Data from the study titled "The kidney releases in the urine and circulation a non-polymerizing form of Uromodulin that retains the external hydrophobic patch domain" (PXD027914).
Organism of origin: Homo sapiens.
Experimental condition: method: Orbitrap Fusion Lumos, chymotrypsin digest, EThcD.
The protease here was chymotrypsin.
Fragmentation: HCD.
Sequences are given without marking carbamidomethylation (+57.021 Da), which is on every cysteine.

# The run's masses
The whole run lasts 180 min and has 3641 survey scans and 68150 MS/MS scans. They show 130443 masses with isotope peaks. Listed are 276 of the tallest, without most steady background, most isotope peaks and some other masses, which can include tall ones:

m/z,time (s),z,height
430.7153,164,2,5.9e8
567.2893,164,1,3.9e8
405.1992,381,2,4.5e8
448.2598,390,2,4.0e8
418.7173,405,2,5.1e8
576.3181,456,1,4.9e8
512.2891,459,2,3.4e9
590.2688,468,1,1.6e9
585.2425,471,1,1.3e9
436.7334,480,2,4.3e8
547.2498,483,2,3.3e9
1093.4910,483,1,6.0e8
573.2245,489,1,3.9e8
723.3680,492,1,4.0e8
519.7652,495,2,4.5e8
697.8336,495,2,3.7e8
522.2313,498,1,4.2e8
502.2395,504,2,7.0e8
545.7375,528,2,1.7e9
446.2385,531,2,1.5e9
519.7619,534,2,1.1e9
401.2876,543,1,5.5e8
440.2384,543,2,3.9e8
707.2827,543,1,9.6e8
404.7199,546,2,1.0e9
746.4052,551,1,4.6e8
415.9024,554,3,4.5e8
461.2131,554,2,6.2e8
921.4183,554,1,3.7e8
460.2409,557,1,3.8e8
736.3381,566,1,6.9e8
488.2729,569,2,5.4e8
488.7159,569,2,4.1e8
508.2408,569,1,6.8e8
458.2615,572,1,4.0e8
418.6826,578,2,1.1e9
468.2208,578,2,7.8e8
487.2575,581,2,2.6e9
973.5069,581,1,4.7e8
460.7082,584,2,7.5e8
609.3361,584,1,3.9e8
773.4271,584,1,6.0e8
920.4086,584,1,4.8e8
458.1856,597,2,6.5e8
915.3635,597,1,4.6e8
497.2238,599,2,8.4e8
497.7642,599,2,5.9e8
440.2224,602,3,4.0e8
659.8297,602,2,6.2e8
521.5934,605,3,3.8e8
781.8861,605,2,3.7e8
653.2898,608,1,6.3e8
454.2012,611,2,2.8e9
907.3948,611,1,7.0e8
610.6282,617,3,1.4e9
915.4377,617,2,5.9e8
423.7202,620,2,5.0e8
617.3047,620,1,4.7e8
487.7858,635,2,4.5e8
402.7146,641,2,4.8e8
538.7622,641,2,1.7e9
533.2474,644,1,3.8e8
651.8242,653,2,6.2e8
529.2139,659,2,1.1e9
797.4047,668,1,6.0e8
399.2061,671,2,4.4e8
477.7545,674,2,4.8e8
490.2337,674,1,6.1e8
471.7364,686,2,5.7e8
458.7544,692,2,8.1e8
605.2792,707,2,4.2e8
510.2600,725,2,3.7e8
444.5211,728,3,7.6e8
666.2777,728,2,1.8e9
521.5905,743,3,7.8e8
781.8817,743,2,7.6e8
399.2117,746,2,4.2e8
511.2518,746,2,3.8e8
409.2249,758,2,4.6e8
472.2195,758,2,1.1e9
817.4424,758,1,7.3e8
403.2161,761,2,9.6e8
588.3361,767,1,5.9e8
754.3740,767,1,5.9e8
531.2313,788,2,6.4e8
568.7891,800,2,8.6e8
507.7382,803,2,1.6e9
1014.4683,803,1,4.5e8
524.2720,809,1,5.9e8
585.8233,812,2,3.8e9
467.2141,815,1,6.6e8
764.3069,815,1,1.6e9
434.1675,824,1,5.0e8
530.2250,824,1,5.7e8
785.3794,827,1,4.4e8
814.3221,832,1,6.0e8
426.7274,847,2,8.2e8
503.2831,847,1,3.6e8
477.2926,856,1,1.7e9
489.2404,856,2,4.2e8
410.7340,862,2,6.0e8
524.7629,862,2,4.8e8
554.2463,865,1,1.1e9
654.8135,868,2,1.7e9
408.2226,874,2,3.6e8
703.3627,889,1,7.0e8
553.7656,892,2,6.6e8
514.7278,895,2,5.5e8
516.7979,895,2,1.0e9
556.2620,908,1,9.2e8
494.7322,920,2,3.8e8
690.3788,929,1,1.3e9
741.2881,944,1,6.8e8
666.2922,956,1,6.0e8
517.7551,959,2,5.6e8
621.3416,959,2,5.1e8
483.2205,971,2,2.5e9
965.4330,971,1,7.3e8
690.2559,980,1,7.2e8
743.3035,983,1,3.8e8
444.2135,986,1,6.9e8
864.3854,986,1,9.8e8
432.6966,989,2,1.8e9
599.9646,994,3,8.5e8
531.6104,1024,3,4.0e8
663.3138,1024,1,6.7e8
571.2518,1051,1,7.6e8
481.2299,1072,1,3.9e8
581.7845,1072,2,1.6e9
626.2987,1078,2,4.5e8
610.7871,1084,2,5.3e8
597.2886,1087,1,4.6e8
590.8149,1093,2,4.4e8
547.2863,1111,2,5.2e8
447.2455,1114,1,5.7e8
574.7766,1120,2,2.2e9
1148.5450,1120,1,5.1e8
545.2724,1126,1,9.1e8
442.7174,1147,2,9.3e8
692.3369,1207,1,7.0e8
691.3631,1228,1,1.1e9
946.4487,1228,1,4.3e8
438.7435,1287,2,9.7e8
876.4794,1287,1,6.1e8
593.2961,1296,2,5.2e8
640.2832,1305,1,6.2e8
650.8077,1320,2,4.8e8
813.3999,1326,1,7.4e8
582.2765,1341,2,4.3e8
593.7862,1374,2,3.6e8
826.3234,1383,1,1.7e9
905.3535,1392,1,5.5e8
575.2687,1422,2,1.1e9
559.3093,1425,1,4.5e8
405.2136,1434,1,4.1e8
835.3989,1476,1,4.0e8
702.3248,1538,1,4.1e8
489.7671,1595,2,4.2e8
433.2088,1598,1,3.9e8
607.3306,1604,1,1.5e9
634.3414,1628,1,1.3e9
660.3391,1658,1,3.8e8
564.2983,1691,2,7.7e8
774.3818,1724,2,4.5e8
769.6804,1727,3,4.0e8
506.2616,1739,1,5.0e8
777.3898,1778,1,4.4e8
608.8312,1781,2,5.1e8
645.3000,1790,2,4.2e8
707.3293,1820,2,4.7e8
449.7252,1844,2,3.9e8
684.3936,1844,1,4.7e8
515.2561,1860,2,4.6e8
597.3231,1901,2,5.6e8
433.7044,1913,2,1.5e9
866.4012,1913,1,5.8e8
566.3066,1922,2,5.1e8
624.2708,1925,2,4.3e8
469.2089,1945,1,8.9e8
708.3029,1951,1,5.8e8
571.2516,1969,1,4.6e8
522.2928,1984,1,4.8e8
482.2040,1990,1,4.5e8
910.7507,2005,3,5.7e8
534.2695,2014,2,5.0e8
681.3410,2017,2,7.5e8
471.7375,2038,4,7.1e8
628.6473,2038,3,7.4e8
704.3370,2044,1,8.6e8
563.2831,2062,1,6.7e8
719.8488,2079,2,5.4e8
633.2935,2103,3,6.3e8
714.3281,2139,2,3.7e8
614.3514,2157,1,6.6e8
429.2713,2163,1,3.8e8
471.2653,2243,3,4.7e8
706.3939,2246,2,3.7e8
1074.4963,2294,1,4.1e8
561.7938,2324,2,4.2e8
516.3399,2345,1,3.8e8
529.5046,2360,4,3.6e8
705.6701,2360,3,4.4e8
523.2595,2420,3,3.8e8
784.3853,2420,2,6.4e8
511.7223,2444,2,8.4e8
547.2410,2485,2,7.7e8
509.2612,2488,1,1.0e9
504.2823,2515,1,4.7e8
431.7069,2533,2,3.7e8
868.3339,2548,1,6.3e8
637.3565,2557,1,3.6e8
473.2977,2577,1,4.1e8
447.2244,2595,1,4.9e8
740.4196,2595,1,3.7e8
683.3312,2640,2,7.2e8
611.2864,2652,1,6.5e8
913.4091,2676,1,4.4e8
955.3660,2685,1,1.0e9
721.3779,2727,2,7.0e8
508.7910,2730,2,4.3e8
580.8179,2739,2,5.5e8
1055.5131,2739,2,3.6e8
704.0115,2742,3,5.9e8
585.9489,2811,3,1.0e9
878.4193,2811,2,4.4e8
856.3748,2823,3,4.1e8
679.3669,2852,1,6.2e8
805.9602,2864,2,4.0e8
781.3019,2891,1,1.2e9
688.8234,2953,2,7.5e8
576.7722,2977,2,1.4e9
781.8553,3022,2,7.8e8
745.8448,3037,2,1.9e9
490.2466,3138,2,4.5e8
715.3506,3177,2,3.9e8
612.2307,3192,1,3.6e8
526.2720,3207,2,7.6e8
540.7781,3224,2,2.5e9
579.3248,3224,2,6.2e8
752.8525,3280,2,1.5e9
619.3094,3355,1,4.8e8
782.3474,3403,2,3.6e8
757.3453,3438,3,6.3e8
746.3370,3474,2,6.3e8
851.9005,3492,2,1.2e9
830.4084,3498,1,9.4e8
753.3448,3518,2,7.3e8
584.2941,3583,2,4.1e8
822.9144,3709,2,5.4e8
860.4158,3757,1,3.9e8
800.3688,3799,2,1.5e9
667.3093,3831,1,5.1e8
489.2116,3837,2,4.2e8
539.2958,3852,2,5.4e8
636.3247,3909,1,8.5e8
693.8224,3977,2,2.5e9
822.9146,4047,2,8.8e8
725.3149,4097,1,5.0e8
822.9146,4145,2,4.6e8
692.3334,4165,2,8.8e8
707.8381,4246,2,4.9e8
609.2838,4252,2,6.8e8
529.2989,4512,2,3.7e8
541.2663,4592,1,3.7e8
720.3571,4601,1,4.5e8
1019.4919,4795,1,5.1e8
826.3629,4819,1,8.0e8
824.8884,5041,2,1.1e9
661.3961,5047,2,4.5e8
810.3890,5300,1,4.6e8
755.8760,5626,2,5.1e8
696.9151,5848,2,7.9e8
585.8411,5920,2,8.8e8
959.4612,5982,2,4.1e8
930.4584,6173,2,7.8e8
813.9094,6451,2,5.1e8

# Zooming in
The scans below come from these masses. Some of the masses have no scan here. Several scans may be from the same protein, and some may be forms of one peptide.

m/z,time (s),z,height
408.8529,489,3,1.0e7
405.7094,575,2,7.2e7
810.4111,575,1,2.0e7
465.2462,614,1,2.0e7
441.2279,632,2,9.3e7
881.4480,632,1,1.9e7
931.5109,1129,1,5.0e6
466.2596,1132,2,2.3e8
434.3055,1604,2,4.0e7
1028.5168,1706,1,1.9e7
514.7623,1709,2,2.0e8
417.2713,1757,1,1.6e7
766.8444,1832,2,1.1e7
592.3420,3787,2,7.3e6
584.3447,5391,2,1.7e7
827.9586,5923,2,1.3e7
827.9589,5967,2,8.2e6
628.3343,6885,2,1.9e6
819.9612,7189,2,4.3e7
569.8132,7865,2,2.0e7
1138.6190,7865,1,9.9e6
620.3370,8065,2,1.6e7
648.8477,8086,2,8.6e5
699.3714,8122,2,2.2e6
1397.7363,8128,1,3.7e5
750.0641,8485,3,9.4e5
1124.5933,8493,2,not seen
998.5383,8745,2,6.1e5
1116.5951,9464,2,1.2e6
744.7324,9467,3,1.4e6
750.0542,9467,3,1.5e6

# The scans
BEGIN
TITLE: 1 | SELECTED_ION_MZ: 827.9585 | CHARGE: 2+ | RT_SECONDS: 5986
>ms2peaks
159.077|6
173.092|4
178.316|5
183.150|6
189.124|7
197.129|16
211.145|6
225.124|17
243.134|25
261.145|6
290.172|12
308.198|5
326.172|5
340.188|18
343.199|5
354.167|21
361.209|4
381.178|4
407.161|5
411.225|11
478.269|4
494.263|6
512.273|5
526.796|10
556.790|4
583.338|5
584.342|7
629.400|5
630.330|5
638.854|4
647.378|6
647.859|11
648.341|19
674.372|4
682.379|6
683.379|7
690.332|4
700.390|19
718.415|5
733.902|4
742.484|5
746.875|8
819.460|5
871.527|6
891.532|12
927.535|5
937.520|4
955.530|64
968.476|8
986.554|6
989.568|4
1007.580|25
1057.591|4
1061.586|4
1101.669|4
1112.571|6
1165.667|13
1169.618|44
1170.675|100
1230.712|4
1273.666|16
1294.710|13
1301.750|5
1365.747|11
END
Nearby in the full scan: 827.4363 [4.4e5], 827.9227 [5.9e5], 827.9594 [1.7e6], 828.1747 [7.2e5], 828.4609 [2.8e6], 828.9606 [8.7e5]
Match: KITGTM[Oxidation]PPLPLEATGL
Posterior probability: 0.90
Other contenders: nothing close
Protein: Monocyte differentiation antigen CD14 (CD14, P08571)
Ions assigned:
189.124: y2
290.172: y3
308.198: internal PPL
340.188: internal PLE
343.199: y4-H2O
361.209: y4
407.161: internal TGTM[Oxidation]
411.225: internal PLEA
478.269: b9++
512.273: internal PLEAT
526.796: b10++
583.338: b11++
584.342: b6-CH4SO
630.330: b6-H2O
638.854: b12-H2O++
647.378: internal PPLPLE
647.859: b12++
648.341: b6
674.372: b13-H2O++
682.379: y7-H2O
683.379: b13++
700.390: y7
733.902: b14++
891.532: b9-CH4SO
927.535: a9
937.520: b9-H2O
955.530: b9
989.568: y10-H2O
1007.580: y10
1101.669: b11-CH4SO
1165.667: b11
1230.712: b12-CH4SO
1294.710: b12
1301.750: b13-CH4SO
1365.747: b13

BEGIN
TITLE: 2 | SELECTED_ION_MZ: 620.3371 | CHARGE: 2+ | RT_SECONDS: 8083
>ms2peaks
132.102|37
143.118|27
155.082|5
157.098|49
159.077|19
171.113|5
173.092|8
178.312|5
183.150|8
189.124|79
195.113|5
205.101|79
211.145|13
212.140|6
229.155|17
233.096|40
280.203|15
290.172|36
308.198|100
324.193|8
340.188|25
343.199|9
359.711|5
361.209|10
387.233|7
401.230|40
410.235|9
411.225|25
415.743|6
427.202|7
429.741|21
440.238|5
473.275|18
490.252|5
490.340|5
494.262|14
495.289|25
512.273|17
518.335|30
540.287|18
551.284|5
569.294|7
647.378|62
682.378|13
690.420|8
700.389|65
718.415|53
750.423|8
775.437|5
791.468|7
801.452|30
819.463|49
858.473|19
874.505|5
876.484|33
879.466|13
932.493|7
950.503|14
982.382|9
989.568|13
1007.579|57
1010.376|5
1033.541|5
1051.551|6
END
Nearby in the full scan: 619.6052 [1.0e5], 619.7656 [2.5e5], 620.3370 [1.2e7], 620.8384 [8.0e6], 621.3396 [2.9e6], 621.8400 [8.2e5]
Compared with scan 1, this peptide measures about 415.24 Da lighter. Shared peaks include that scan's y2, y3, y4, y7 and y10. Shifted by that mass: that scan's b6 to 233.096 (b2 here), b9 to 540.287 (b5 here), b11 to 750.423 (b7 here), b12 to 879.466 (b8 here), b13 to 950.503 (b9 here).
Match: TMPPLPLEATGL
Posterior probability: 0.99
Other contenders: nothing close
Protein: Monocyte differentiation antigen CD14 (CD14, P08571)
Ions assigned:
132.102: y1
171.113: y2-H2O
189.124: y2
205.101: a2
233.096: b2
290.172: y3
308.198: internal PPL
340.188: internal PLE
343.199: y4-H2O
361.209: y4
411.225: internal PLEA
427.202: b4
490.252: y5
512.273: internal PLEAT
518.335: internal PPLPL
540.287: b5
569.294: internal PLEATG
647.378: internal PPLPLE
682.378: y7-H2O
700.389: y7
750.423: b7
879.466: b8
932.493: b9-H2O
950.503: b9
989.568: y10-H2O
1007.579: y10
1033.541: b10-H2O
1051.551: b10

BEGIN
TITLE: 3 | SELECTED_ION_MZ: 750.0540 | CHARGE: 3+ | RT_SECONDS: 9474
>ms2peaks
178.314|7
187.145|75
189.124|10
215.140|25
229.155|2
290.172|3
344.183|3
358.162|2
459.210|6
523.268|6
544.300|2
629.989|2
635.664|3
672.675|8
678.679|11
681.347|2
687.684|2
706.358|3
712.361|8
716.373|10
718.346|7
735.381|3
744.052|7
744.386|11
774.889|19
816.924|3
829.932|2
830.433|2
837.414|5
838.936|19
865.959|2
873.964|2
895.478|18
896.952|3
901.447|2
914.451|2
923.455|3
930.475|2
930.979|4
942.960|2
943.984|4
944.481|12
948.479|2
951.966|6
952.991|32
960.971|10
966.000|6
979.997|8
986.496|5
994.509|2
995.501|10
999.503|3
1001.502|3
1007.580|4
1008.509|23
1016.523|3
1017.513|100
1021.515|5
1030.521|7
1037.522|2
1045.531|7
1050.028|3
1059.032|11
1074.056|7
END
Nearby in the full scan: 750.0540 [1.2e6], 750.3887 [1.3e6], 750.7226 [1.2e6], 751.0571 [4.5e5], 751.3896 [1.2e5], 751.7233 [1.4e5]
Match: unidentified

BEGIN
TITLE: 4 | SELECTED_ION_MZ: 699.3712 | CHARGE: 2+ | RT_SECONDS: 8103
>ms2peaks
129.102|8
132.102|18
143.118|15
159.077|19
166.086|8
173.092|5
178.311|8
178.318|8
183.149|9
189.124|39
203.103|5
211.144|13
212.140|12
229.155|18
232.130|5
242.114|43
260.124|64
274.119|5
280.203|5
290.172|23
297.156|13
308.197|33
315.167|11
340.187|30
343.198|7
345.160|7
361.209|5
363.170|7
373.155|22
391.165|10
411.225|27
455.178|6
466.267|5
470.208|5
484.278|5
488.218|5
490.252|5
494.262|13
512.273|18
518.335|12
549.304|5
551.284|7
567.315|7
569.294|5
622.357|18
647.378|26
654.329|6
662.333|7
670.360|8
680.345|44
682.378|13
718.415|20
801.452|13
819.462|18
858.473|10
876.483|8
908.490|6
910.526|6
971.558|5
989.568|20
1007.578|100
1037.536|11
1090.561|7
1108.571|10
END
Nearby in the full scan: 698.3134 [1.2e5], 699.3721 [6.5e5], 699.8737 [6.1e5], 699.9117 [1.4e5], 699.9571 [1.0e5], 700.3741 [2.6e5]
Against scan 2, the neutral mass is about 158.07 Da heavier. The peaks in common include that scan's y1, y2, y3, y4, y5 and y10. Shifted by that mass: scan 2's b2 to 391.165 (b4 here), b7 to 908.490 (b9 here), b8 to 1037.536 (b10 here), b9 to 1108.571 (b11 here).
Match: TGTMPPLPLEATGL
Posterior probability: 0.99
Other contenders: nothing close
Protein: Monocyte differentiation antigen CD14 (CD14, P08571)
Ions assigned:
132.102: y1
159.077: b2
173.092: internal AT
183.149: internal PL-CO
189.124: y2
211.144: internal PL
232.130: a3
242.114: b3-H2O
260.124: b3
290.172: y3
308.197: internal PPL
340.187: internal PLE
343.198: y4-H2O
361.209: y4
363.170: a4
373.155: b4-H2O
391.165: b4
411.225: internal PLEA
470.208: b5-H2O
488.218: b5
490.252: y5
512.273: internal PLEAT
518.335: internal PPLPL
569.294: internal PLEATG
647.378: internal PPLPLE
680.345: b7-H2O
682.378: y7-H2O
908.490: b9
910.526: y9
989.568: y10-H2O
1007.578: y10
1037.536: b10
1090.561: b11-H2O
1108.571: b11

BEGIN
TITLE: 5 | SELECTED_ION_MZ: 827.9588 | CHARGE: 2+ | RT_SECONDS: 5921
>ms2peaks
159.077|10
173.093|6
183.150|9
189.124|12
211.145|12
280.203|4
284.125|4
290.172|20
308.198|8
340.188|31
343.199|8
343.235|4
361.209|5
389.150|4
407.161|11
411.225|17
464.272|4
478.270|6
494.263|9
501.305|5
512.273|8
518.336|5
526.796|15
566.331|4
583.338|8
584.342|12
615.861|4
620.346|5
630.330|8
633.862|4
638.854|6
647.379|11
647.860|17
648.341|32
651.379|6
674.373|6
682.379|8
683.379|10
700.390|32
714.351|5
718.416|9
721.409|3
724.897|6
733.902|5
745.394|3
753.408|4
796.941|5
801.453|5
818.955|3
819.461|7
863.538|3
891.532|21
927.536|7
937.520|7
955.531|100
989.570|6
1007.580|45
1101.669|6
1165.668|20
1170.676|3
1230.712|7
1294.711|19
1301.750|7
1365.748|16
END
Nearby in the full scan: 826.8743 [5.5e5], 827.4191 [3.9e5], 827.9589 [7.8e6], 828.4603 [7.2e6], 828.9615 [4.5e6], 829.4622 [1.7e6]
Same precursor as scan 1. Recurring here: that scan's b13, b13++, b14++, y2, y3, y4, y7 and y10.
Match: KITGTM[Oxidation]PPLPLEATGL
Posterior probability: 0.99
Other contenders: nothing close
Protein: Monocyte differentiation antigen CD14 (CD14, P08571)
Ions assigned:
159.077: internal TG
173.093: internal AT
183.150: internal PL-CO
189.124: y2
211.145: internal PL
290.172: y3
308.198: internal PPL
340.188: internal PLE
343.199: y4-H2O
343.235: b3
361.209: y4
407.161: internal TGTM[Oxidation]
411.225: internal PLEA
478.270: b9++
501.305: b5
512.273: internal PLEAT
518.336: internal PPLPL
526.796: b10++
583.338: b11++
584.342: b6-CH4SO
620.346: a6
630.330: b6-H2O
638.854: b12-H2O++
647.379: internal PPLPLE
647.860: b12++
648.341: b6
674.373: b13-H2O++
682.379: y7-H2O
683.379: b13++
700.390: y7
724.897: b14-H2O++
733.902: b14++
745.394: b7
753.408: b15-H2O++
818.955: parent-H2O++
891.532: b9-CH4SO
927.536: a9
937.520: b9-H2O
955.531: b9
989.570: y10-H2O
1007.580: y10
1101.669: b11-CH4SO
1165.668: b11
1230.712: b12-CH4SO
1294.711: b12
1301.750: b13-CH4SO
1365.748: b13

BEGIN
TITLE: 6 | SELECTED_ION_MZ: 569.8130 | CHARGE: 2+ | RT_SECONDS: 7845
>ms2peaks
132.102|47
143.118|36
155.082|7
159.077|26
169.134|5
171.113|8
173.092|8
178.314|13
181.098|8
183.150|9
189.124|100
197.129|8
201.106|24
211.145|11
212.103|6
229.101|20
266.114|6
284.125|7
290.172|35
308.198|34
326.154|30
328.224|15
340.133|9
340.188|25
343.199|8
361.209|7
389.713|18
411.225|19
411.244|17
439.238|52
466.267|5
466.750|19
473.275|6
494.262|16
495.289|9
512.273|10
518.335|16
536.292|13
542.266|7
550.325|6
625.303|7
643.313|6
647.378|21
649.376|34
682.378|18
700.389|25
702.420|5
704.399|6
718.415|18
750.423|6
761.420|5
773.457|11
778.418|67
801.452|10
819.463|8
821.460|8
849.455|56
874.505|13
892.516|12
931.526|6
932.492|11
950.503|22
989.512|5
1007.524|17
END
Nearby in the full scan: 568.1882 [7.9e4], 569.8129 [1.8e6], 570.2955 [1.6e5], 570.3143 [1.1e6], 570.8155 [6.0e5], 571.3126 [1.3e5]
Relative to scan 2, the neutral mass is about 101.05 Da lighter. Recurring here: scan 2's y1, y2, y3, y4 and y7. Moved by the same mass: scan 2's b4 to 326.154 (b3 here), b5 to 439.238 (b4 here), b7 to 649.376 (b6 here), b8 to 778.418 (b7 here), b9 to 849.455 (b8 here).
Match: MPPLPLEATGL
Posterior probability: 0.90
Other contenders: PMPLPLEATGL, 0.10
Protein: Monocyte differentiation antigen CD14 (CD14, P08571)
Ions assigned under the best match:
132.102: y1
155.082: internal AT-H2O
159.077: internal TG
171.113: y2-H2O
173.092: internal AT
183.150: internal PL-CO
189.124: y2
201.106: a2
211.145: internal PL
229.101: b2
290.172: y3
308.198: internal PPL
326.154: b3
340.188: internal PLE
343.199: y4-H2O
361.209: y4
411.225: internal PLEA
411.244: a4
439.238: b4
512.273: internal PLEAT
518.335: internal PPLPL
536.292: b5
550.325: internal PLPLE
647.378: internal PPLPLE
649.376: b6
682.378: y7-H2O
700.389: y7
750.423: a7
778.418: b7
821.460: a8
849.455: b8
892.516: y9-H2O
932.492: b9-H2O
950.503: b9
989.512: b10-H2O
1007.524: b10

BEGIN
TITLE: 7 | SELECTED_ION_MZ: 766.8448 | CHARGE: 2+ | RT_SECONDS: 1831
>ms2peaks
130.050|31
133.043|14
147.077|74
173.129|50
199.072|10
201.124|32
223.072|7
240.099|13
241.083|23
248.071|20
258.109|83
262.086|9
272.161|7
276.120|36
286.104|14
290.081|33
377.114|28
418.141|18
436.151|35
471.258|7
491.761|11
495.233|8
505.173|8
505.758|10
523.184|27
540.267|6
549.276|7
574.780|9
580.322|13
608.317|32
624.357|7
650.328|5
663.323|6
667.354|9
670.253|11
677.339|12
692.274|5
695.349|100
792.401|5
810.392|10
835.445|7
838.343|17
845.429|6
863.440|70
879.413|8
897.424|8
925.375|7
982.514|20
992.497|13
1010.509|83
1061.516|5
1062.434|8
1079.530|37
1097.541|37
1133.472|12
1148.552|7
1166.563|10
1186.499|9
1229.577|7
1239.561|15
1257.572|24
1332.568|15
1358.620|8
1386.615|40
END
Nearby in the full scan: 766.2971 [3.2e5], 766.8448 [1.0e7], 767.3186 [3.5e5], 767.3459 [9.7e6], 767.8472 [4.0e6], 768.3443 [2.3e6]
Match: SIAQAHSPAFSCEQ
Posterior probability: 0.99
Other contenders: nothing close
Protein: Monocyte differentiation antigen CD14 (CD14, P08571)
Ions assigned:
130.050: y1-NH3
133.043: C(cam) immonium
147.077: y1
173.129: a2
201.124: b2
248.071: internal SC
258.109: y2-H2O
262.086: internal CE-CO
272.161: b3
276.120: y2
290.081: internal CE
377.114: internal SCE
418.141: y3-H2O
436.151: y3
471.258: b5
505.173: y4-H2O
505.758: b10++
523.184: y4
540.267: b11-H2O++
549.276: b11++
580.322: a6
608.317: b6
667.354: a7
670.253: y5
677.339: b7-H2O
692.274: internal PAFSCE
695.349: b7
792.401: b8
835.445: a9
838.343: y7
845.429: b9-H2O
863.440: b9
925.375: y8
982.514: a10
992.497: b10-H2O
1010.509: b10
1062.434: y9
1079.530: b11-H2O
1097.541: b11
1133.472: y10
1229.577: a12
1239.561: b12-H2O
1257.572: b12
1332.568: y12
1358.620: a13
1386.615: b13

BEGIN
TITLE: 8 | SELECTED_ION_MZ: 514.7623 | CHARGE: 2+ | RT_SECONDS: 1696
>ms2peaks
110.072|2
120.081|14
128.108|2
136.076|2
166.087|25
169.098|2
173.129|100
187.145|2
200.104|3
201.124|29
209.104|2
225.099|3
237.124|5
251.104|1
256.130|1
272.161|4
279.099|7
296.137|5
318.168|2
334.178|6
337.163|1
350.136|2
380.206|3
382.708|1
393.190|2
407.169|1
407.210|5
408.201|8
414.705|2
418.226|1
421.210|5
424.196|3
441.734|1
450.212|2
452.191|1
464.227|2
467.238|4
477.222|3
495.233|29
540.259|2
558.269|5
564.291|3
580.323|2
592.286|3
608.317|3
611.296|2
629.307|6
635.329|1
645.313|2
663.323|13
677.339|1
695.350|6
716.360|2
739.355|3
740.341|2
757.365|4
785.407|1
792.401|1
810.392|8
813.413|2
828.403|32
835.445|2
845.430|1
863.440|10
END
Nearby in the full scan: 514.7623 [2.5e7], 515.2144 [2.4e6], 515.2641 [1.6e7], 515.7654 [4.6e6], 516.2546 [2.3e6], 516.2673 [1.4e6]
Compared with scan 7, this peptide measures about 504.16 Da lighter. The peaks in common include scan 7's b2, b3, b6, b7, b8 and b9. Moved by the same mass: that scan's y5 to 166.087 (y1 here), y7 to 334.178 (y3 here), y8 to 421.210 (y4 here), y9 to 558.269 (y5 here), y10 to 629.307 (y6 here).
Match: SIAQAHSPAF
Posterior probability: 0.99
Other contenders: nothing close
Protein: Monocyte differentiation antigen CD14 (CD14, P08571)
Ions assigned:
110.072: H immonium
120.081: F immonium
166.087: y1
169.098: internal PA
173.129: a2
200.104: internal AQ
201.124: b2
209.104: internal AH
225.099: internal HS
237.124: y2
256.130: internal SPA
272.161: b3
296.137: internal AHS
334.178: y3
337.163: internal QAH
393.190: internal AHSP
408.201: internal AQAH
414.705: y8++
421.210: y4
424.196: internal QAHS
540.259: y5-H2O
558.269: y5
580.323: a6
608.317: b6
611.296: y6-H2O
629.307: y6
677.339: b7-H2O
695.350: b7
739.355: y7-H2O
740.341: y7-NH3
757.365: y7
792.401: b8
810.392: y8-H2O
828.403: y8
835.445: a9
845.430: b9-H2O
863.440: b9

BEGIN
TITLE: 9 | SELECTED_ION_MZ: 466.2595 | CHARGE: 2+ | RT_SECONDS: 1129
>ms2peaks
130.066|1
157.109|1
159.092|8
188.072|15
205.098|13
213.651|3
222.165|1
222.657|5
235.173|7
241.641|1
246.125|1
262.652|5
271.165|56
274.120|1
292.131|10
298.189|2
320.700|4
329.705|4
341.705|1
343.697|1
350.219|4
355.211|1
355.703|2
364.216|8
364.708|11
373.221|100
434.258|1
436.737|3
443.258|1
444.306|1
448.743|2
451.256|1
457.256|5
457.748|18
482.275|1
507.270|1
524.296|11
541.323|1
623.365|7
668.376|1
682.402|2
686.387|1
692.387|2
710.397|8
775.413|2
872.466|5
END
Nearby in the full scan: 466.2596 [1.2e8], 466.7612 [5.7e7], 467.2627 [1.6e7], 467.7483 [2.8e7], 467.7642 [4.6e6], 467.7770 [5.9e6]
Match: RLRN[Deamidated]VSW
Posterior probability: 0.99
Other contenders: nothing close
Protein: Monocyte differentiation antigen CD14 (CD14, P08571)
Ions assigned:
159.092: W immonium
205.098: y1
262.652: b4-NH3++
271.165: b4++
274.120: y2-H2O
292.131: y2
320.700: b5++
355.211: b6-H2O++
355.703: b6-NH3++
364.216: b6++
457.256: parent-H2O++
457.748: parent-NH3++
524.296: b4-NH3
541.323: b4
623.365: b5-NH3
710.397: b6-NH3
775.413: y6

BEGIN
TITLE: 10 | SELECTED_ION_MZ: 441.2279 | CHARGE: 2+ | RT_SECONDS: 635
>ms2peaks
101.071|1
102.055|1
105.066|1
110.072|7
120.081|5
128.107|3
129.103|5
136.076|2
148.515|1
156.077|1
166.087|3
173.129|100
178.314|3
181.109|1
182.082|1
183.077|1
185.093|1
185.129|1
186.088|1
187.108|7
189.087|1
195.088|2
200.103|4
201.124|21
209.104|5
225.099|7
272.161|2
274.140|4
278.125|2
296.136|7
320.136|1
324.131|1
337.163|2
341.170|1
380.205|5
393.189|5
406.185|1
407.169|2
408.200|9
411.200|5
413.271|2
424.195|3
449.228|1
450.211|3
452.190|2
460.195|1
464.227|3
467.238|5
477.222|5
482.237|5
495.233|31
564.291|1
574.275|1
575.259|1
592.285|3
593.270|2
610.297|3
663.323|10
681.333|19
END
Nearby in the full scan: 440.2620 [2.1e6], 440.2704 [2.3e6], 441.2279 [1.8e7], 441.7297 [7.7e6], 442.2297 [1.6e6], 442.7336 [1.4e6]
Relative to scan 8, the neutral mass is about 147.07 Da lighter. Shared peaks include that scan's b2 and b3. Moved by the same mass: that scan's y3 to 187.108 (y2 here), y4 to 274.140 (y3 here), y5 to 411.200 (y4 here), y6 to 482.237 (y5 here), y7 to 610.297 (y6 here).
Match: SIAQAHSPA
Posterior probability: 0.99
Other contenders: nothing close
Protein: Monocyte differentiation antigen CD14 (CD14, P08571)
Ions assigned:
101.071: Q immonium
110.072: H immonium
173.129: a2
181.109: internal AH-CO
185.093: internal SP
185.129: internal IA
187.108: y2
200.103: internal AQ
201.124: b2
209.104: internal AH
225.099: internal HS
272.161: b3
274.140: y3
278.125: internal AHS-H2O
296.136: internal AHS
337.163: internal QAH
341.170: y7++
393.189: y4-H2O
408.200: internal AQAH
411.200: y4
424.195: internal QAHS
464.227: y5-H2O
482.237: y5
592.285: y6-H2O
593.270: y6-NH3
610.297: y6
663.323: y7-H2O
681.333: y7

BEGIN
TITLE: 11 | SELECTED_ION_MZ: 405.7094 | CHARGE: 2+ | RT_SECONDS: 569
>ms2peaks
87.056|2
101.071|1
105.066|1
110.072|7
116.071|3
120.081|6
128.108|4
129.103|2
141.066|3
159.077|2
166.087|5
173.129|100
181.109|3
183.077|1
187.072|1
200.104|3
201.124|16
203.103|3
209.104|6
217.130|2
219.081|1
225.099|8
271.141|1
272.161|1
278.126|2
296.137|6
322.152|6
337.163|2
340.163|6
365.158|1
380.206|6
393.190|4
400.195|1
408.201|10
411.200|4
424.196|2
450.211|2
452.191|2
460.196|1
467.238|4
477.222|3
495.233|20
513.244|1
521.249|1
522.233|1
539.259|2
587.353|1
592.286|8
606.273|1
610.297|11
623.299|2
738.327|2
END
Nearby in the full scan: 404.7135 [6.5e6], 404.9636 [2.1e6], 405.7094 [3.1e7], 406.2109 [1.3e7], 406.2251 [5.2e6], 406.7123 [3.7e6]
Relative to scan 10, this peptide measures about 71.04 Da lighter. Recurring here: that scan's b2 and b3. Shifted by that mass: that scan's y2 to 116.071 (y1 here), y3 to 203.103 (y2 here), y4 to 340.163 (y3 here), y5 to 411.200 (y4 here), y6 to 539.259 (y5 here).
Match: SIAQAHSP
Posterior probability: 0.99
Other contenders: nothing close
Protein: Monocyte differentiation antigen CD14 (CD14, P08571)
Ions assigned:
101.071: Q immonium
110.072: H immonium
116.071: y1
173.129: a2
181.109: internal AH-CO
200.104: internal AQ
201.124: b2
203.103: y2
209.104: internal AH
225.099: internal HS
271.141: internal AQA
272.161: b3
278.126: internal AHS-H2O
296.137: internal AHS
322.152: y3-H2O
337.163: internal QAH
340.163: y3
393.190: y4-H2O
408.201: internal AQAH
411.200: y4
424.196: internal QAHS
521.249: y5-H2O
522.233: y5-NH3
539.259: y5
592.286: y6-H2O
610.297: y6

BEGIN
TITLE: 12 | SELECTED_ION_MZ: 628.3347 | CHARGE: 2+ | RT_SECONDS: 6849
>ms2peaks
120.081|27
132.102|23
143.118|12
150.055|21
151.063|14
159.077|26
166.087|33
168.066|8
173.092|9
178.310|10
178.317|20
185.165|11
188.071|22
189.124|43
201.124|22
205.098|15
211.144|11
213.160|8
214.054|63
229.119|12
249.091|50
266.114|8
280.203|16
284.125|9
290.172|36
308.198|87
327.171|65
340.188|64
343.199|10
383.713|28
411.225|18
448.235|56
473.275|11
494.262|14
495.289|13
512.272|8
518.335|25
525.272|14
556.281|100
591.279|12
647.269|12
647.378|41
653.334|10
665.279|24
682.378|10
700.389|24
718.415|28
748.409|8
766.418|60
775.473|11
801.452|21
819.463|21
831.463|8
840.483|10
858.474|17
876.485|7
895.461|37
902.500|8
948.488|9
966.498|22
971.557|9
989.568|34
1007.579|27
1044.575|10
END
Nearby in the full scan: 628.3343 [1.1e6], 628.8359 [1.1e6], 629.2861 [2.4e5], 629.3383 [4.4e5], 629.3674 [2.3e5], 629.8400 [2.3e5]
Compared with scan 2, the neutral mass is about 16.00 Da heavier. Recurring here: that scan's y1, y2, y3, y7 and y10. Moved by the same mass: scan 2's b2 to 249.091, b5 to 556.281, b7 to 766.418, b8 to 895.461, b9 to 966.498.
Match: TM[Oxidation]PPLPLEATGL
Posterior probability: 0.99
Other contenders: nothing close
Protein: Monocyte differentiation antigen CD14 (CD14, P08571)
Ions assigned:
132.102: y1
189.124: y2
249.091: b2
290.172: y3
308.198: internal PPL
340.188: internal PLE
343.199: y4-H2O
411.225: internal PLEA
512.272: internal PLEAT
518.335: internal PPLPL
556.281: b5
647.378: internal PPLPLE
653.334: b6
682.378: y7-H2O
700.389: y7
748.409: b7-H2O
766.418: b7
831.463: b8-CH4SO
895.461: b8
902.500: b9-CH4SO
948.488: b9-H2O
966.498: b9
989.568: y10-H2O
1007.579: y10

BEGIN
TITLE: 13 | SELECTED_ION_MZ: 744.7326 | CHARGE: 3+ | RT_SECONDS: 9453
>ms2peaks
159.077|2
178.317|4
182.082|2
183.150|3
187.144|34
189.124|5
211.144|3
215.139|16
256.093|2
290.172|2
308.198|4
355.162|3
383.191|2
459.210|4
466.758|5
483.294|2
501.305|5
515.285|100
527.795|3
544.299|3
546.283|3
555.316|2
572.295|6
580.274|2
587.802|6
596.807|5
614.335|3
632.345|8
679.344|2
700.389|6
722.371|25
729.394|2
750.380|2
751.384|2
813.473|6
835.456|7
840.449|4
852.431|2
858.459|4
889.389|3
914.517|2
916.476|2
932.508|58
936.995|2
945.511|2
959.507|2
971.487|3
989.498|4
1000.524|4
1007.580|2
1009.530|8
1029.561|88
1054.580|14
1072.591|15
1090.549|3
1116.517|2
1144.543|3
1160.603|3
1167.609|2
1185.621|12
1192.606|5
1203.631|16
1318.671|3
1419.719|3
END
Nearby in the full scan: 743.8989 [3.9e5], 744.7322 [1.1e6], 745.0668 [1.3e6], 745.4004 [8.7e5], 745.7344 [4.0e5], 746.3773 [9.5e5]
Match: TLEDLKITGTMPPLPLEATGL plus a sodium ion in place of a proton (+21.982 Da), site not determined
Posterior probability: 0.90
Other contenders: nothing close
Protein: Monocyte differentiation antigen CD14 (CD14, P08571)
Ions assigned:
159.077: internal TG
183.150: internal PL-CO
187.144: a2
189.124: y2
211.144: internal PL
215.139: b2
290.172: y3
308.198: internal PPL
459.210: b4
527.795: b10-H2O++
544.299: a5
572.295: b5
700.389: b6
722.371: y7
813.473: b7
835.456: y8
914.517: b8
932.508: y9
1000.524: y19-H2O++
1009.530: y19++
1029.561: y10
1054.580: b10-H2O
1072.591: b10
1160.603: y11
1185.621: b11-H2O
1203.631: b11
1318.671: y13
1419.719: y14

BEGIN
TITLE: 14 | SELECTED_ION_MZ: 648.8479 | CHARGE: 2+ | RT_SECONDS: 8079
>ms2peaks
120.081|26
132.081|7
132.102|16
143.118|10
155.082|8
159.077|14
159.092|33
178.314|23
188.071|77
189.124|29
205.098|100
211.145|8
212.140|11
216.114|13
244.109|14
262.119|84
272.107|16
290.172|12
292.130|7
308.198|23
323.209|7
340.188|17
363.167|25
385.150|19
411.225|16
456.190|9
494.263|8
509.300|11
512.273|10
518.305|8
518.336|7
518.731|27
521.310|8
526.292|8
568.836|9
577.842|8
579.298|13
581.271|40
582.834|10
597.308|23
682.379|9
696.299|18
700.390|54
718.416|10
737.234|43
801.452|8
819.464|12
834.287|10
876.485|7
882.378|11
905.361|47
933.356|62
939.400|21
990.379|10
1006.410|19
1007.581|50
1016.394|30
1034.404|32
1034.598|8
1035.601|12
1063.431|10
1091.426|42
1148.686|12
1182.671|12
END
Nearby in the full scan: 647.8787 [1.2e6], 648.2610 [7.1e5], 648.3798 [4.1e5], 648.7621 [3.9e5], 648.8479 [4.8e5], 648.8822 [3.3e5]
Against scan 2, the neutral mass is about 57.02 Da heavier. Recurring here: scan 2's y1, y2, y3, y7 and y10. Shifted by that mass: scan 2's b5 to 597.308 (b6 here).
Match: GTMPPLPLEATGL
Posterior probability: 0.99
Other contenders: nothing close
Protein: Monocyte differentiation antigen CD14 (CD14, P08571)
Ions assigned:
132.102: y1
159.077: b2
189.124: y2
262.119: a3
272.107: b3-H2O
290.172: y3
308.198: internal PPL
340.188: internal PLE
411.225: internal PLEA
512.273: internal PLEAT
518.336: internal PPLPL
579.298: b6-H2O
597.308: b6
682.379: y7-H2O
700.390: y7
1007.581: y10

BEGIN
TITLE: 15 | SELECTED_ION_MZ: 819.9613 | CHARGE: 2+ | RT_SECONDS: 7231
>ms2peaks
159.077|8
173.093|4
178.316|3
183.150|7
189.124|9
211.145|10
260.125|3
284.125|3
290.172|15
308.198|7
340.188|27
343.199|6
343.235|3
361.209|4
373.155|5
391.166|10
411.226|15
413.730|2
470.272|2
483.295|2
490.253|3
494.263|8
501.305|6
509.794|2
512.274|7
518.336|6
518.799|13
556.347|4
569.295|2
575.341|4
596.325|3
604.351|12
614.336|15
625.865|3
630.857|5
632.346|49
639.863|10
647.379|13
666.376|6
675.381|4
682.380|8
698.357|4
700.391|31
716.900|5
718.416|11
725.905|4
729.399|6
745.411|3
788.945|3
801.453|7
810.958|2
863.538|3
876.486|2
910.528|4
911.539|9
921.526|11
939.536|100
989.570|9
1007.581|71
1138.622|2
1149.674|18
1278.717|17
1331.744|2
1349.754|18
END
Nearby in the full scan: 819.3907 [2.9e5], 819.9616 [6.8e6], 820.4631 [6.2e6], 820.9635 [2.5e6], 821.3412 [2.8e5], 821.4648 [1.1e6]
Against scan 1, this peptide measures about 15.99 Da lighter. Shared peaks include that scan's y2, y3, y4, y7 and y10. Shifted by that mass, divided by the ion's charge: scan 1's b6 to 632.346, b9 to 939.536, b9++ to 470.272, b10++ to 518.799, b11 to 1149.674.
Match: KITGTMPPLPLEATGL
Posterior probability: 0.99
Other contenders: nothing close
Protein: Monocyte differentiation antigen CD14 (CD14, P08571)
Ions assigned:
159.077: internal TG
173.093: internal AT
183.150: internal PL-CO
189.124: y2
211.145: internal PL
260.125: internal TGT
290.172: y3
308.198: internal PPL
340.188: internal PLE
343.199: y4-H2O
343.235: b3
361.209: y4
391.166: internal TGTM
411.226: internal PLEA
413.730: b8++
470.272: b9++
483.295: b5-H2O
490.253: y5
501.305: b5
509.794: b10-H2O++
512.274: internal PLEAT
518.336: internal PPLPL
518.799: b10++
569.295: internal PLEATG
575.341: b11++
604.351: a6
614.336: b6-H2O
630.857: b12-H2O++
632.346: b6
639.863: b12++
647.379: internal PPLPLE
666.376: b13-H2O++
675.381: b13++
682.380: y7-H2O
700.391: y7
716.900: b14-H2O++
725.905: b14++
729.399: b7
745.411: b15-H2O++
810.958: parent-H2O++
910.528: y9
911.539: a9
921.526: b9-H2O
939.536: b9
989.570: y10-H2O
1007.581: y10
1138.622: y11
1149.674: b11
1278.717: b12
1331.744: b13-H2O
1349.754: b13

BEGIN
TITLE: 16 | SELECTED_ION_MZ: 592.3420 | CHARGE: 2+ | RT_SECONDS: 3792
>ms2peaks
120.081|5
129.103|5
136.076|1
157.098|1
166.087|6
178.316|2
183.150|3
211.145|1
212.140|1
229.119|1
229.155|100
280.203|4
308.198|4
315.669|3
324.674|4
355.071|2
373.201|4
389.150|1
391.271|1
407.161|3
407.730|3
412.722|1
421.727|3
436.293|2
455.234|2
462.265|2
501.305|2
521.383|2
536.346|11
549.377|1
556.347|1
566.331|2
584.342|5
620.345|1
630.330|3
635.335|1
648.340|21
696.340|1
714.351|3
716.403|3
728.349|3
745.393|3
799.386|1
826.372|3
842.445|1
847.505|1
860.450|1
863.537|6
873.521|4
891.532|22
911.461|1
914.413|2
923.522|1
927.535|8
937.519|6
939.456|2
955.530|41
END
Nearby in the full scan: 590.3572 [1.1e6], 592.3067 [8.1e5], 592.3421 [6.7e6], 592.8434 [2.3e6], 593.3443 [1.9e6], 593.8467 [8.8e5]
Relative to scan 1, this peptide measures about 471.23 Da lighter. Recurring here: that scan's b6 and b9. Moved by the same mass: scan 1's y7 to 229.155 (y2 here), y10 to 536.346 (y5 here).
Match: KITGTM[Oxidation]PPLPL
Posterior probability: 0.99
Other contenders: nothing close
Protein: Monocyte differentiation antigen CD14 (CD14, P08571)
Ions assigned:
211.145: y2-H2O
229.155: y2
308.198: internal PPL
315.669: b6-H2O++
324.674: b6++
373.201: b7++
407.161: internal TGTM[Oxidation]
412.722: b8-H2O++
421.727: b8++
455.234: internal M[Oxidation]PPL
501.305: b5
536.346: y5
584.342: b6-CH4SO
620.345: a6
630.330: b6-H2O
648.340: b6
745.393: b7
842.445: b8
891.532: b9-CH4SO
927.535: a9
937.519: b9-H2O
955.530: b9

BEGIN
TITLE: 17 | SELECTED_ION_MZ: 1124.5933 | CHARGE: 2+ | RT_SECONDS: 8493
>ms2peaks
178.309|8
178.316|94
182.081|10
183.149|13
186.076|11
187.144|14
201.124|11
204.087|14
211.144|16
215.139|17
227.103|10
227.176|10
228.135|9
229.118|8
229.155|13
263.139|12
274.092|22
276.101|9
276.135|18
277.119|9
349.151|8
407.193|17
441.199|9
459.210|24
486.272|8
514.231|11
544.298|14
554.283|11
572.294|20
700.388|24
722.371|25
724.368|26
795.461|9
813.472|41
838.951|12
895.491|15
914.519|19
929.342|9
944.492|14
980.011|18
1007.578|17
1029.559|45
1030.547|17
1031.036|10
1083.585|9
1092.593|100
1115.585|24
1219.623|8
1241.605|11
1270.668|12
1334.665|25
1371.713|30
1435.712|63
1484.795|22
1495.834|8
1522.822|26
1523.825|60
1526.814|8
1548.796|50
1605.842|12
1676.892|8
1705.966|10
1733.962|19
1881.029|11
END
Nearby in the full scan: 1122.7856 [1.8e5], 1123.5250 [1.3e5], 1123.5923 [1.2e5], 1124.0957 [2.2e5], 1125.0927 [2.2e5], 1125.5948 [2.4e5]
Against scan 13, the neutral mass is about 16.00 Da heavier. The peaks in common include scan 13's b2, b4, b5, b6, b7, b8, y7 and y10. Shifted by that mass: that scan's b11 to 1219.623, y13 to 1334.665, y14 to 1435.712.
Match: TLEDLKITGTM[Oxidation]PPLPLEATGL and a sodium ion in place of a proton (+21.982 Da), position not fixed by the fragments
Posterior probability: 0.90
Other contenders: nothing close
Protein: Monocyte differentiation antigen CD14 (CD14, P08571)
Ions assigned:
183.149: internal PL-CO
187.144: a2
201.124: internal DL-CO
211.144: internal PL
215.139: b2
229.118: internal DL
441.199: b4-H2O
459.210: b4
544.298: a5
554.283: b5-H2O
572.294: b5
700.388: b6
722.371: y7
795.461: b7-H2O
813.472: b7
838.951: y16++
895.491: y17++
914.519: b8
944.492: b17++
980.011: b18++
1029.559: y10
1092.593: parent-CH4SO++
1115.585: parent-H2O++
1219.623: b11
1270.668: y13-CH4SO
1334.665: y13
1371.713: y14-CH4SO
1435.712: y14
1484.795: y15-CH4SO
1526.814: b14
1548.796: y15
1676.892: y16

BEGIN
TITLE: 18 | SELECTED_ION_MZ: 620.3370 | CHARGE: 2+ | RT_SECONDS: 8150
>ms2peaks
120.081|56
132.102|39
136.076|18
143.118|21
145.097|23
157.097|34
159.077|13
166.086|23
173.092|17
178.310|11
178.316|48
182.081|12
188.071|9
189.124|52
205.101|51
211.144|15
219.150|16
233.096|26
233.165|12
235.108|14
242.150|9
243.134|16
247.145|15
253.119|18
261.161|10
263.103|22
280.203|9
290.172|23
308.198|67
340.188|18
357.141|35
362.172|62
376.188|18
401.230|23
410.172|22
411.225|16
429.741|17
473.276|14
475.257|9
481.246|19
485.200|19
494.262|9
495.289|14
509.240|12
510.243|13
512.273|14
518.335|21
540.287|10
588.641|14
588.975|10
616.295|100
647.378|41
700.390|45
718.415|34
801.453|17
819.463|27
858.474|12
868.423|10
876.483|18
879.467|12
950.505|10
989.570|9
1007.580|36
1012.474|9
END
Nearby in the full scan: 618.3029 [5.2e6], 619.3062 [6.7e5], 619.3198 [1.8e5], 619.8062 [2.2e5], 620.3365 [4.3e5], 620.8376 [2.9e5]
The same precursor as scan 2. Recurring here: scan 2's b5, b8, b9, y1, y2, y3, y7 and y10.
Match: TMPPLPLEATGL
Posterior probability: 0.99
Other contenders: nothing close
Protein: Monocyte differentiation antigen CD14 (CD14, P08571)
Ions assigned:
132.102: y1
189.124: y2
205.101: a2
233.096: b2
290.172: y3
308.198: internal PPL
340.188: internal PLE
411.225: internal PLEA
512.273: internal PLEAT
518.335: internal PPLPL
540.287: b5
647.378: internal PPLPLE
700.390: y7
879.467: b8
950.505: b9
989.570: y10-H2O
1007.580: y10

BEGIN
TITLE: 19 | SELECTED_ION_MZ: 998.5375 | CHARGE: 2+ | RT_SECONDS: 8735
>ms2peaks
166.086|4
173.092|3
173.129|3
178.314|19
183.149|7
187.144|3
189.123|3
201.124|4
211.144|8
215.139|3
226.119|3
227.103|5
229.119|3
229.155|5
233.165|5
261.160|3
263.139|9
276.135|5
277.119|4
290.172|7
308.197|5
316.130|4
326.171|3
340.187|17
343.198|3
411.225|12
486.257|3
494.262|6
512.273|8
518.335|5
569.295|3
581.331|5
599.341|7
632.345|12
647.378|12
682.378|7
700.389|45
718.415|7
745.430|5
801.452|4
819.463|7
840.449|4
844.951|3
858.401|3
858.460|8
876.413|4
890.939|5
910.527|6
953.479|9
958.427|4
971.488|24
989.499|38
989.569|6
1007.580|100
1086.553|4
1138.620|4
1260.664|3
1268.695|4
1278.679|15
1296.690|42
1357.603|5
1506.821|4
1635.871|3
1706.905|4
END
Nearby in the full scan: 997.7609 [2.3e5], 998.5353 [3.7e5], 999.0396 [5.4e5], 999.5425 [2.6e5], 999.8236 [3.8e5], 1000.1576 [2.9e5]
Compared with scan 15, this peptide measures about 357.15 Da heavier. Shared peaks include scan 15's y2, y3, y9, y10 and y11. Shifted by that mass: that scan's b3 to 700.389 (b6 here), b5 to 858.460 (b8 here), b6 to 989.499 (b9 here), b7 to 1086.553 (b10 here), b9 to 1296.690 (b12 here).
Match: EDLKITGTMPPLPLEATGL
Posterior probability: 0.99
Other contenders: nothing close
Protein: Monocyte differentiation antigen CD14 (CD14, P08571)
Ions assigned:
173.092: internal AT
183.149: internal PL-CO
187.144: internal IT-CO
189.123: y2
201.124: internal DL-CO
211.144: internal PL
215.139: internal IT
229.119: internal DL
290.172: y3
308.197: internal PPL
340.187: internal PLE
343.198: y4-H2O
411.225: internal PLEA
486.257: b4
512.273: internal PLEAT
518.335: internal PPLPL
569.295: internal PLEATG
581.331: b5-H2O
599.341: b5
647.378: internal PPLPLE
682.378: b6-H2O
700.389: b6
840.449: b8-H2O
844.951: b16-H2O++
858.460: b8
910.527: y9
971.488: b9-H2O
989.499: b9
989.569: y10-H2O
1007.580: y10
1086.553: b10
1138.620: y11
1268.695: a12
1278.679: b12-H2O
1296.690: b12
1506.821: b14
1635.871: b15
1706.905: b16

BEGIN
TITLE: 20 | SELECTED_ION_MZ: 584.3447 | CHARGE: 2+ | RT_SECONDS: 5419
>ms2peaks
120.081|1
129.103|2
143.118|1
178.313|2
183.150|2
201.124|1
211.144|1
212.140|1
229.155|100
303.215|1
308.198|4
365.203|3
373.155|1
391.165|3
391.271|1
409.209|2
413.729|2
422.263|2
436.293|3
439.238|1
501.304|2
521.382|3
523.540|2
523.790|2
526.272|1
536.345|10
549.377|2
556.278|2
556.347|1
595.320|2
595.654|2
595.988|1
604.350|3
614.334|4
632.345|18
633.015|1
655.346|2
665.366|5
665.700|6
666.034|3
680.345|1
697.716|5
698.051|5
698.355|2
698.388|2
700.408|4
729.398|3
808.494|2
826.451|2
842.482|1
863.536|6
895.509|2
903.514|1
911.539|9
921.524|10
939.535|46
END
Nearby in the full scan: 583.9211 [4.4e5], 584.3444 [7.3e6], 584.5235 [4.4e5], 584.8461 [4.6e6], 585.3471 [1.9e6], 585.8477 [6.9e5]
Compared with scan 16, the neutral mass is about 15.99 Da lighter. Recurring here: that scan's b5, y2 and y5. Shifted by that mass, divided by the ion's charge: scan 16's b6 to 632.345, b7 to 729.398, b7++ to 365.203, b8 to 826.451, b8++ to 413.729.
Match: KITGTMPPLPL
Posterior probability: 0.99
Other contenders: nothing close
Protein: Monocyte differentiation antigen CD14 (CD14, P08571)
Ions assigned:
211.144: y2-H2O
229.155: y2
308.198: internal PPL
365.203: b7++
391.165: internal TGTM
413.729: b8++
439.238: internal MPPL
501.304: b5
536.345: y5
604.350: a6
614.334: b6-H2O
632.345: b6
729.398: b7
826.451: b8
911.539: a9
921.524: b9-H2O
939.535: b9

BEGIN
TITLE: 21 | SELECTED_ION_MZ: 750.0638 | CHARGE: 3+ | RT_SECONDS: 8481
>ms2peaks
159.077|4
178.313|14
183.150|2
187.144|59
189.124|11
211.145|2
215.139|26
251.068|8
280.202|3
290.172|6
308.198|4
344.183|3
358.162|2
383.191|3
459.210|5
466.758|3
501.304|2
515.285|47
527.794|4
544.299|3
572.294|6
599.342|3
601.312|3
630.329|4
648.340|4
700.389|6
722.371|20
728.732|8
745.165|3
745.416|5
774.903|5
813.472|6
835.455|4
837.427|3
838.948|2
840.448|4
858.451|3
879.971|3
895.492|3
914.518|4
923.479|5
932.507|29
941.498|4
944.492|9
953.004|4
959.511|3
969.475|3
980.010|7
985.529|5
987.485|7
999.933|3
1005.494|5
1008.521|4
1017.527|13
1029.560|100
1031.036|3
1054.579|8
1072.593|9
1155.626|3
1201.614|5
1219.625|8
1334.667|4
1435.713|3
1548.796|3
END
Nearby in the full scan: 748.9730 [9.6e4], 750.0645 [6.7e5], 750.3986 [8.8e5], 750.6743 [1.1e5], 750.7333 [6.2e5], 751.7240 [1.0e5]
The same neutral mass as scan 17, in a different charge state and at about the same time. The peaks in common include scan 17's b18++, y7, y10, y13, y14, y15, y16++ and y17++.
Match: TLEDLKITGTM[Oxidation]PPLPLEATGL + a sodium ion in place of a proton (+21.982 Da) (site open)
Posterior probability: 0.90
Other contenders: nothing close
Protein: Monocyte differentiation antigen CD14 (CD14, P08571)
Ions assigned:
159.077: internal TG
183.150: internal PL-CO
187.144: a2
189.124: y2
211.145: internal PL
215.139: b2
290.172: y3
308.198: internal PPL
344.183: b3
358.162: internal LED
459.210: b4
527.794: b10-H2O++
544.299: a5
572.294: b5
601.312: b11-H2O++
700.389: b6
722.371: y7
728.732: parent-CH4SO+++
813.472: b7
835.455: y8
838.948: y16++
895.492: y17++
914.518: b8
932.507: y9
944.492: b17++
953.004: y18++
980.010: b18++
985.529: y19-CH4SO++
1008.521: y19-H2O++
1017.527: y19++
1029.560: y10
1054.579: b10-H2O
1072.593: b10
1155.626: b11-CH4SO
1201.614: b11-H2O
1219.625: b11
1334.667: y13
1435.713: y14
1548.796: y15

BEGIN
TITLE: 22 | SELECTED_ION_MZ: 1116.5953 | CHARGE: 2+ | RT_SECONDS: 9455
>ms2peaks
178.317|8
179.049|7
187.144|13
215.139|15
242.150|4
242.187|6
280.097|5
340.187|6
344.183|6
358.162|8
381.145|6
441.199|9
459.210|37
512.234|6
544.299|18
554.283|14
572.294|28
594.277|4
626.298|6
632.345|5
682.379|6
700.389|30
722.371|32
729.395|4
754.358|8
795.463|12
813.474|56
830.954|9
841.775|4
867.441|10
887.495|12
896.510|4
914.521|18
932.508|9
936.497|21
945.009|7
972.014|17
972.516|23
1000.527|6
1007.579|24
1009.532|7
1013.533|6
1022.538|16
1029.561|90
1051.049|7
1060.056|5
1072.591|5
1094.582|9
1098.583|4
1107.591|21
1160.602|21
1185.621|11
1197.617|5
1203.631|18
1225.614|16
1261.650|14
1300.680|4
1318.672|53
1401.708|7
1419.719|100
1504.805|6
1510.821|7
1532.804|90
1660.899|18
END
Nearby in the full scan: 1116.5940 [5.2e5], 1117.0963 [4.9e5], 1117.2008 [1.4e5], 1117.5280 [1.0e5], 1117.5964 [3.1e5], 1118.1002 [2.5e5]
The same neutral mass as scan 13, in a different charge state and at about the same time. Shared peaks include that scan's b11, y7, y9, y10, y11, y13, y14 and y19++.
Match: TLEDLKITGTMPPLPLEATGL plus a sodium ion in place of a proton (+21.982 Da), site not determined
Posterior probability: 0.90
Other contenders: nothing close
Protein: Monocyte differentiation antigen CD14 (CD14, P08571)
Ions assigned:
187.144: a2
215.139: b2
242.187: internal LK
344.183: b3
358.162: internal LED
441.199: b4-H2O
459.210: b4
512.234: y5
544.299: a5
554.283: b5-H2O
572.294: b5
682.379: b6-H2O
700.389: b6
722.371: y7
795.463: b7-H2O
813.474: b7
830.954: y16++
887.495: y17++
896.510: b8-H2O
914.521: b8
932.508: y9
936.497: b17++
945.009: y18++
972.014: b18++
972.516: b18++ iso1
1000.527: y19-H2O++
1009.532: y19++
1013.533: b19-H2O++
1022.538: b19++
1029.561: y10
1051.049: b20++
1072.591: b10
1107.591: parent-H2O++
1160.602: y11
1185.621: b11-H2O
1203.631: b11
1261.650: y12
1300.680: b12
1318.672: y13
1401.708: y14-H2O
1419.719: y14
1510.821: b14
1532.804: y15
1660.899: y16

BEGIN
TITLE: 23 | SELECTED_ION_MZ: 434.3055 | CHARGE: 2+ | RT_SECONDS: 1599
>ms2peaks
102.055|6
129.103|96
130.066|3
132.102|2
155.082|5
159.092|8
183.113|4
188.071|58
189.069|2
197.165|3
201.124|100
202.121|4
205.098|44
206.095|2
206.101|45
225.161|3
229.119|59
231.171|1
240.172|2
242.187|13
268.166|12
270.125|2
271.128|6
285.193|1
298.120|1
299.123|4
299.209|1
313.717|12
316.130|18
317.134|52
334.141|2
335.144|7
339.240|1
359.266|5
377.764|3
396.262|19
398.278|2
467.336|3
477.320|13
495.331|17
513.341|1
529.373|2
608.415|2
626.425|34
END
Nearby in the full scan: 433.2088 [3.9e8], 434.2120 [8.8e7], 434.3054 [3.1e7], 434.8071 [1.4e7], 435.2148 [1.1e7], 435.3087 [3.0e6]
Match: LKPGLKVL
Posterior probability: 0.90
Other contenders: nothing close
Protein: Monocyte differentiation antigen CD14 (CD14, P08571)
Ions assigned:
132.102: y1
225.161: b2-NH3
231.171: y2
242.187: b2
313.717: y6++
339.240: b3
359.266: y3
377.764: y7++
396.262: b4
529.373: y5
626.425: y6

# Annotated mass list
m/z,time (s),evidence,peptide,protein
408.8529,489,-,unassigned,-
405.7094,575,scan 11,SIAQAHSP,CD14
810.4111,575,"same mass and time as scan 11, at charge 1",SIAQAHSP,CD14
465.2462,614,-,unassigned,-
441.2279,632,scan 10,SIAQAHSPA,CD14
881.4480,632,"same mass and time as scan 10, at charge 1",SIAQAHSPA,CD14
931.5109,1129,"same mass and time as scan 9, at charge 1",RLRN[Deamidated]VSW,CD14
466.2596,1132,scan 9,RLRN[Deamidated]VSW,CD14
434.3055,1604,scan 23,LKPGLKVL,CD14
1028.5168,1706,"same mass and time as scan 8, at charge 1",SIAQAHSPAF,CD14
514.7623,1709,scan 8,SIAQAHSPAF,CD14
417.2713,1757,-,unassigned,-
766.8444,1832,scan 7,SIAQAHSPAFSCEQ,CD14
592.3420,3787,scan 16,KITGTM[Oxidation]PPLPL,CD14
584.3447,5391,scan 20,KITGTMPPLPL,CD14
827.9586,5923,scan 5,KITGTM[Oxidation]PPLPLEATGL,CD14
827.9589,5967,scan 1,KITGTM[Oxidation]PPLPLEATGL,CD14
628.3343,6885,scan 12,TM[Oxidation]PPLPLEATGL,CD14
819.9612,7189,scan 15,KITGTMPPLPLEATGL,CD14
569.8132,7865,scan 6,MPPLPLEATGL,CD14
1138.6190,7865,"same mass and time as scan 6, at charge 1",MPPLPLEATGL,CD14
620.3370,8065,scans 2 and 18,TMPPLPLEATGL,CD14
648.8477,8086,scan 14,GTMPPLPLEATGL,CD14
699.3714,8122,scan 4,TGTMPPLPLEATGL,CD14
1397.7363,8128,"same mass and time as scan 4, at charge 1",TGTMPPLPLEATGL,CD14
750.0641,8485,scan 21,"TLEDLKITGTM[Oxidation]PPLPLEATGL, carrying a sodium ion in place of a proton (+21.982 Da) at an undetermined site",CD14
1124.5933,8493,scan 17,"TLEDLKITGTM[Oxidation]PPLPLEATGL, carrying a sodium ion in place of a proton (+21.982 Da) at an undetermined site",CD14
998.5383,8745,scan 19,EDLKITGTMPPLPLEATGL,CD14
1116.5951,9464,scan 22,"TLEDLKITGTMPPLPLEATGL, carrying a sodium ion in place of a proton (+21.982 Da) at an undetermined site",CD14
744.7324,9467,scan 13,TLEDLKITGTMPPLPLEATGL with a sodium ion in place of a proton (+21.982 Da) (unlocalised),CD14
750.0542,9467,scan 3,unassigned,-

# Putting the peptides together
- Scans 1, 2, 4, 5, 6, 7, 8, 9, 10, 11, 12, 13, 14, 15, 16, 17, 18, 19, 20, 21, 22 and 23: 14 peptides of Monocyte differentiation antigen CD14 (CD14, P08571). These scans cover residues 122-142, 148-154 and 168-189 of its 375 residues.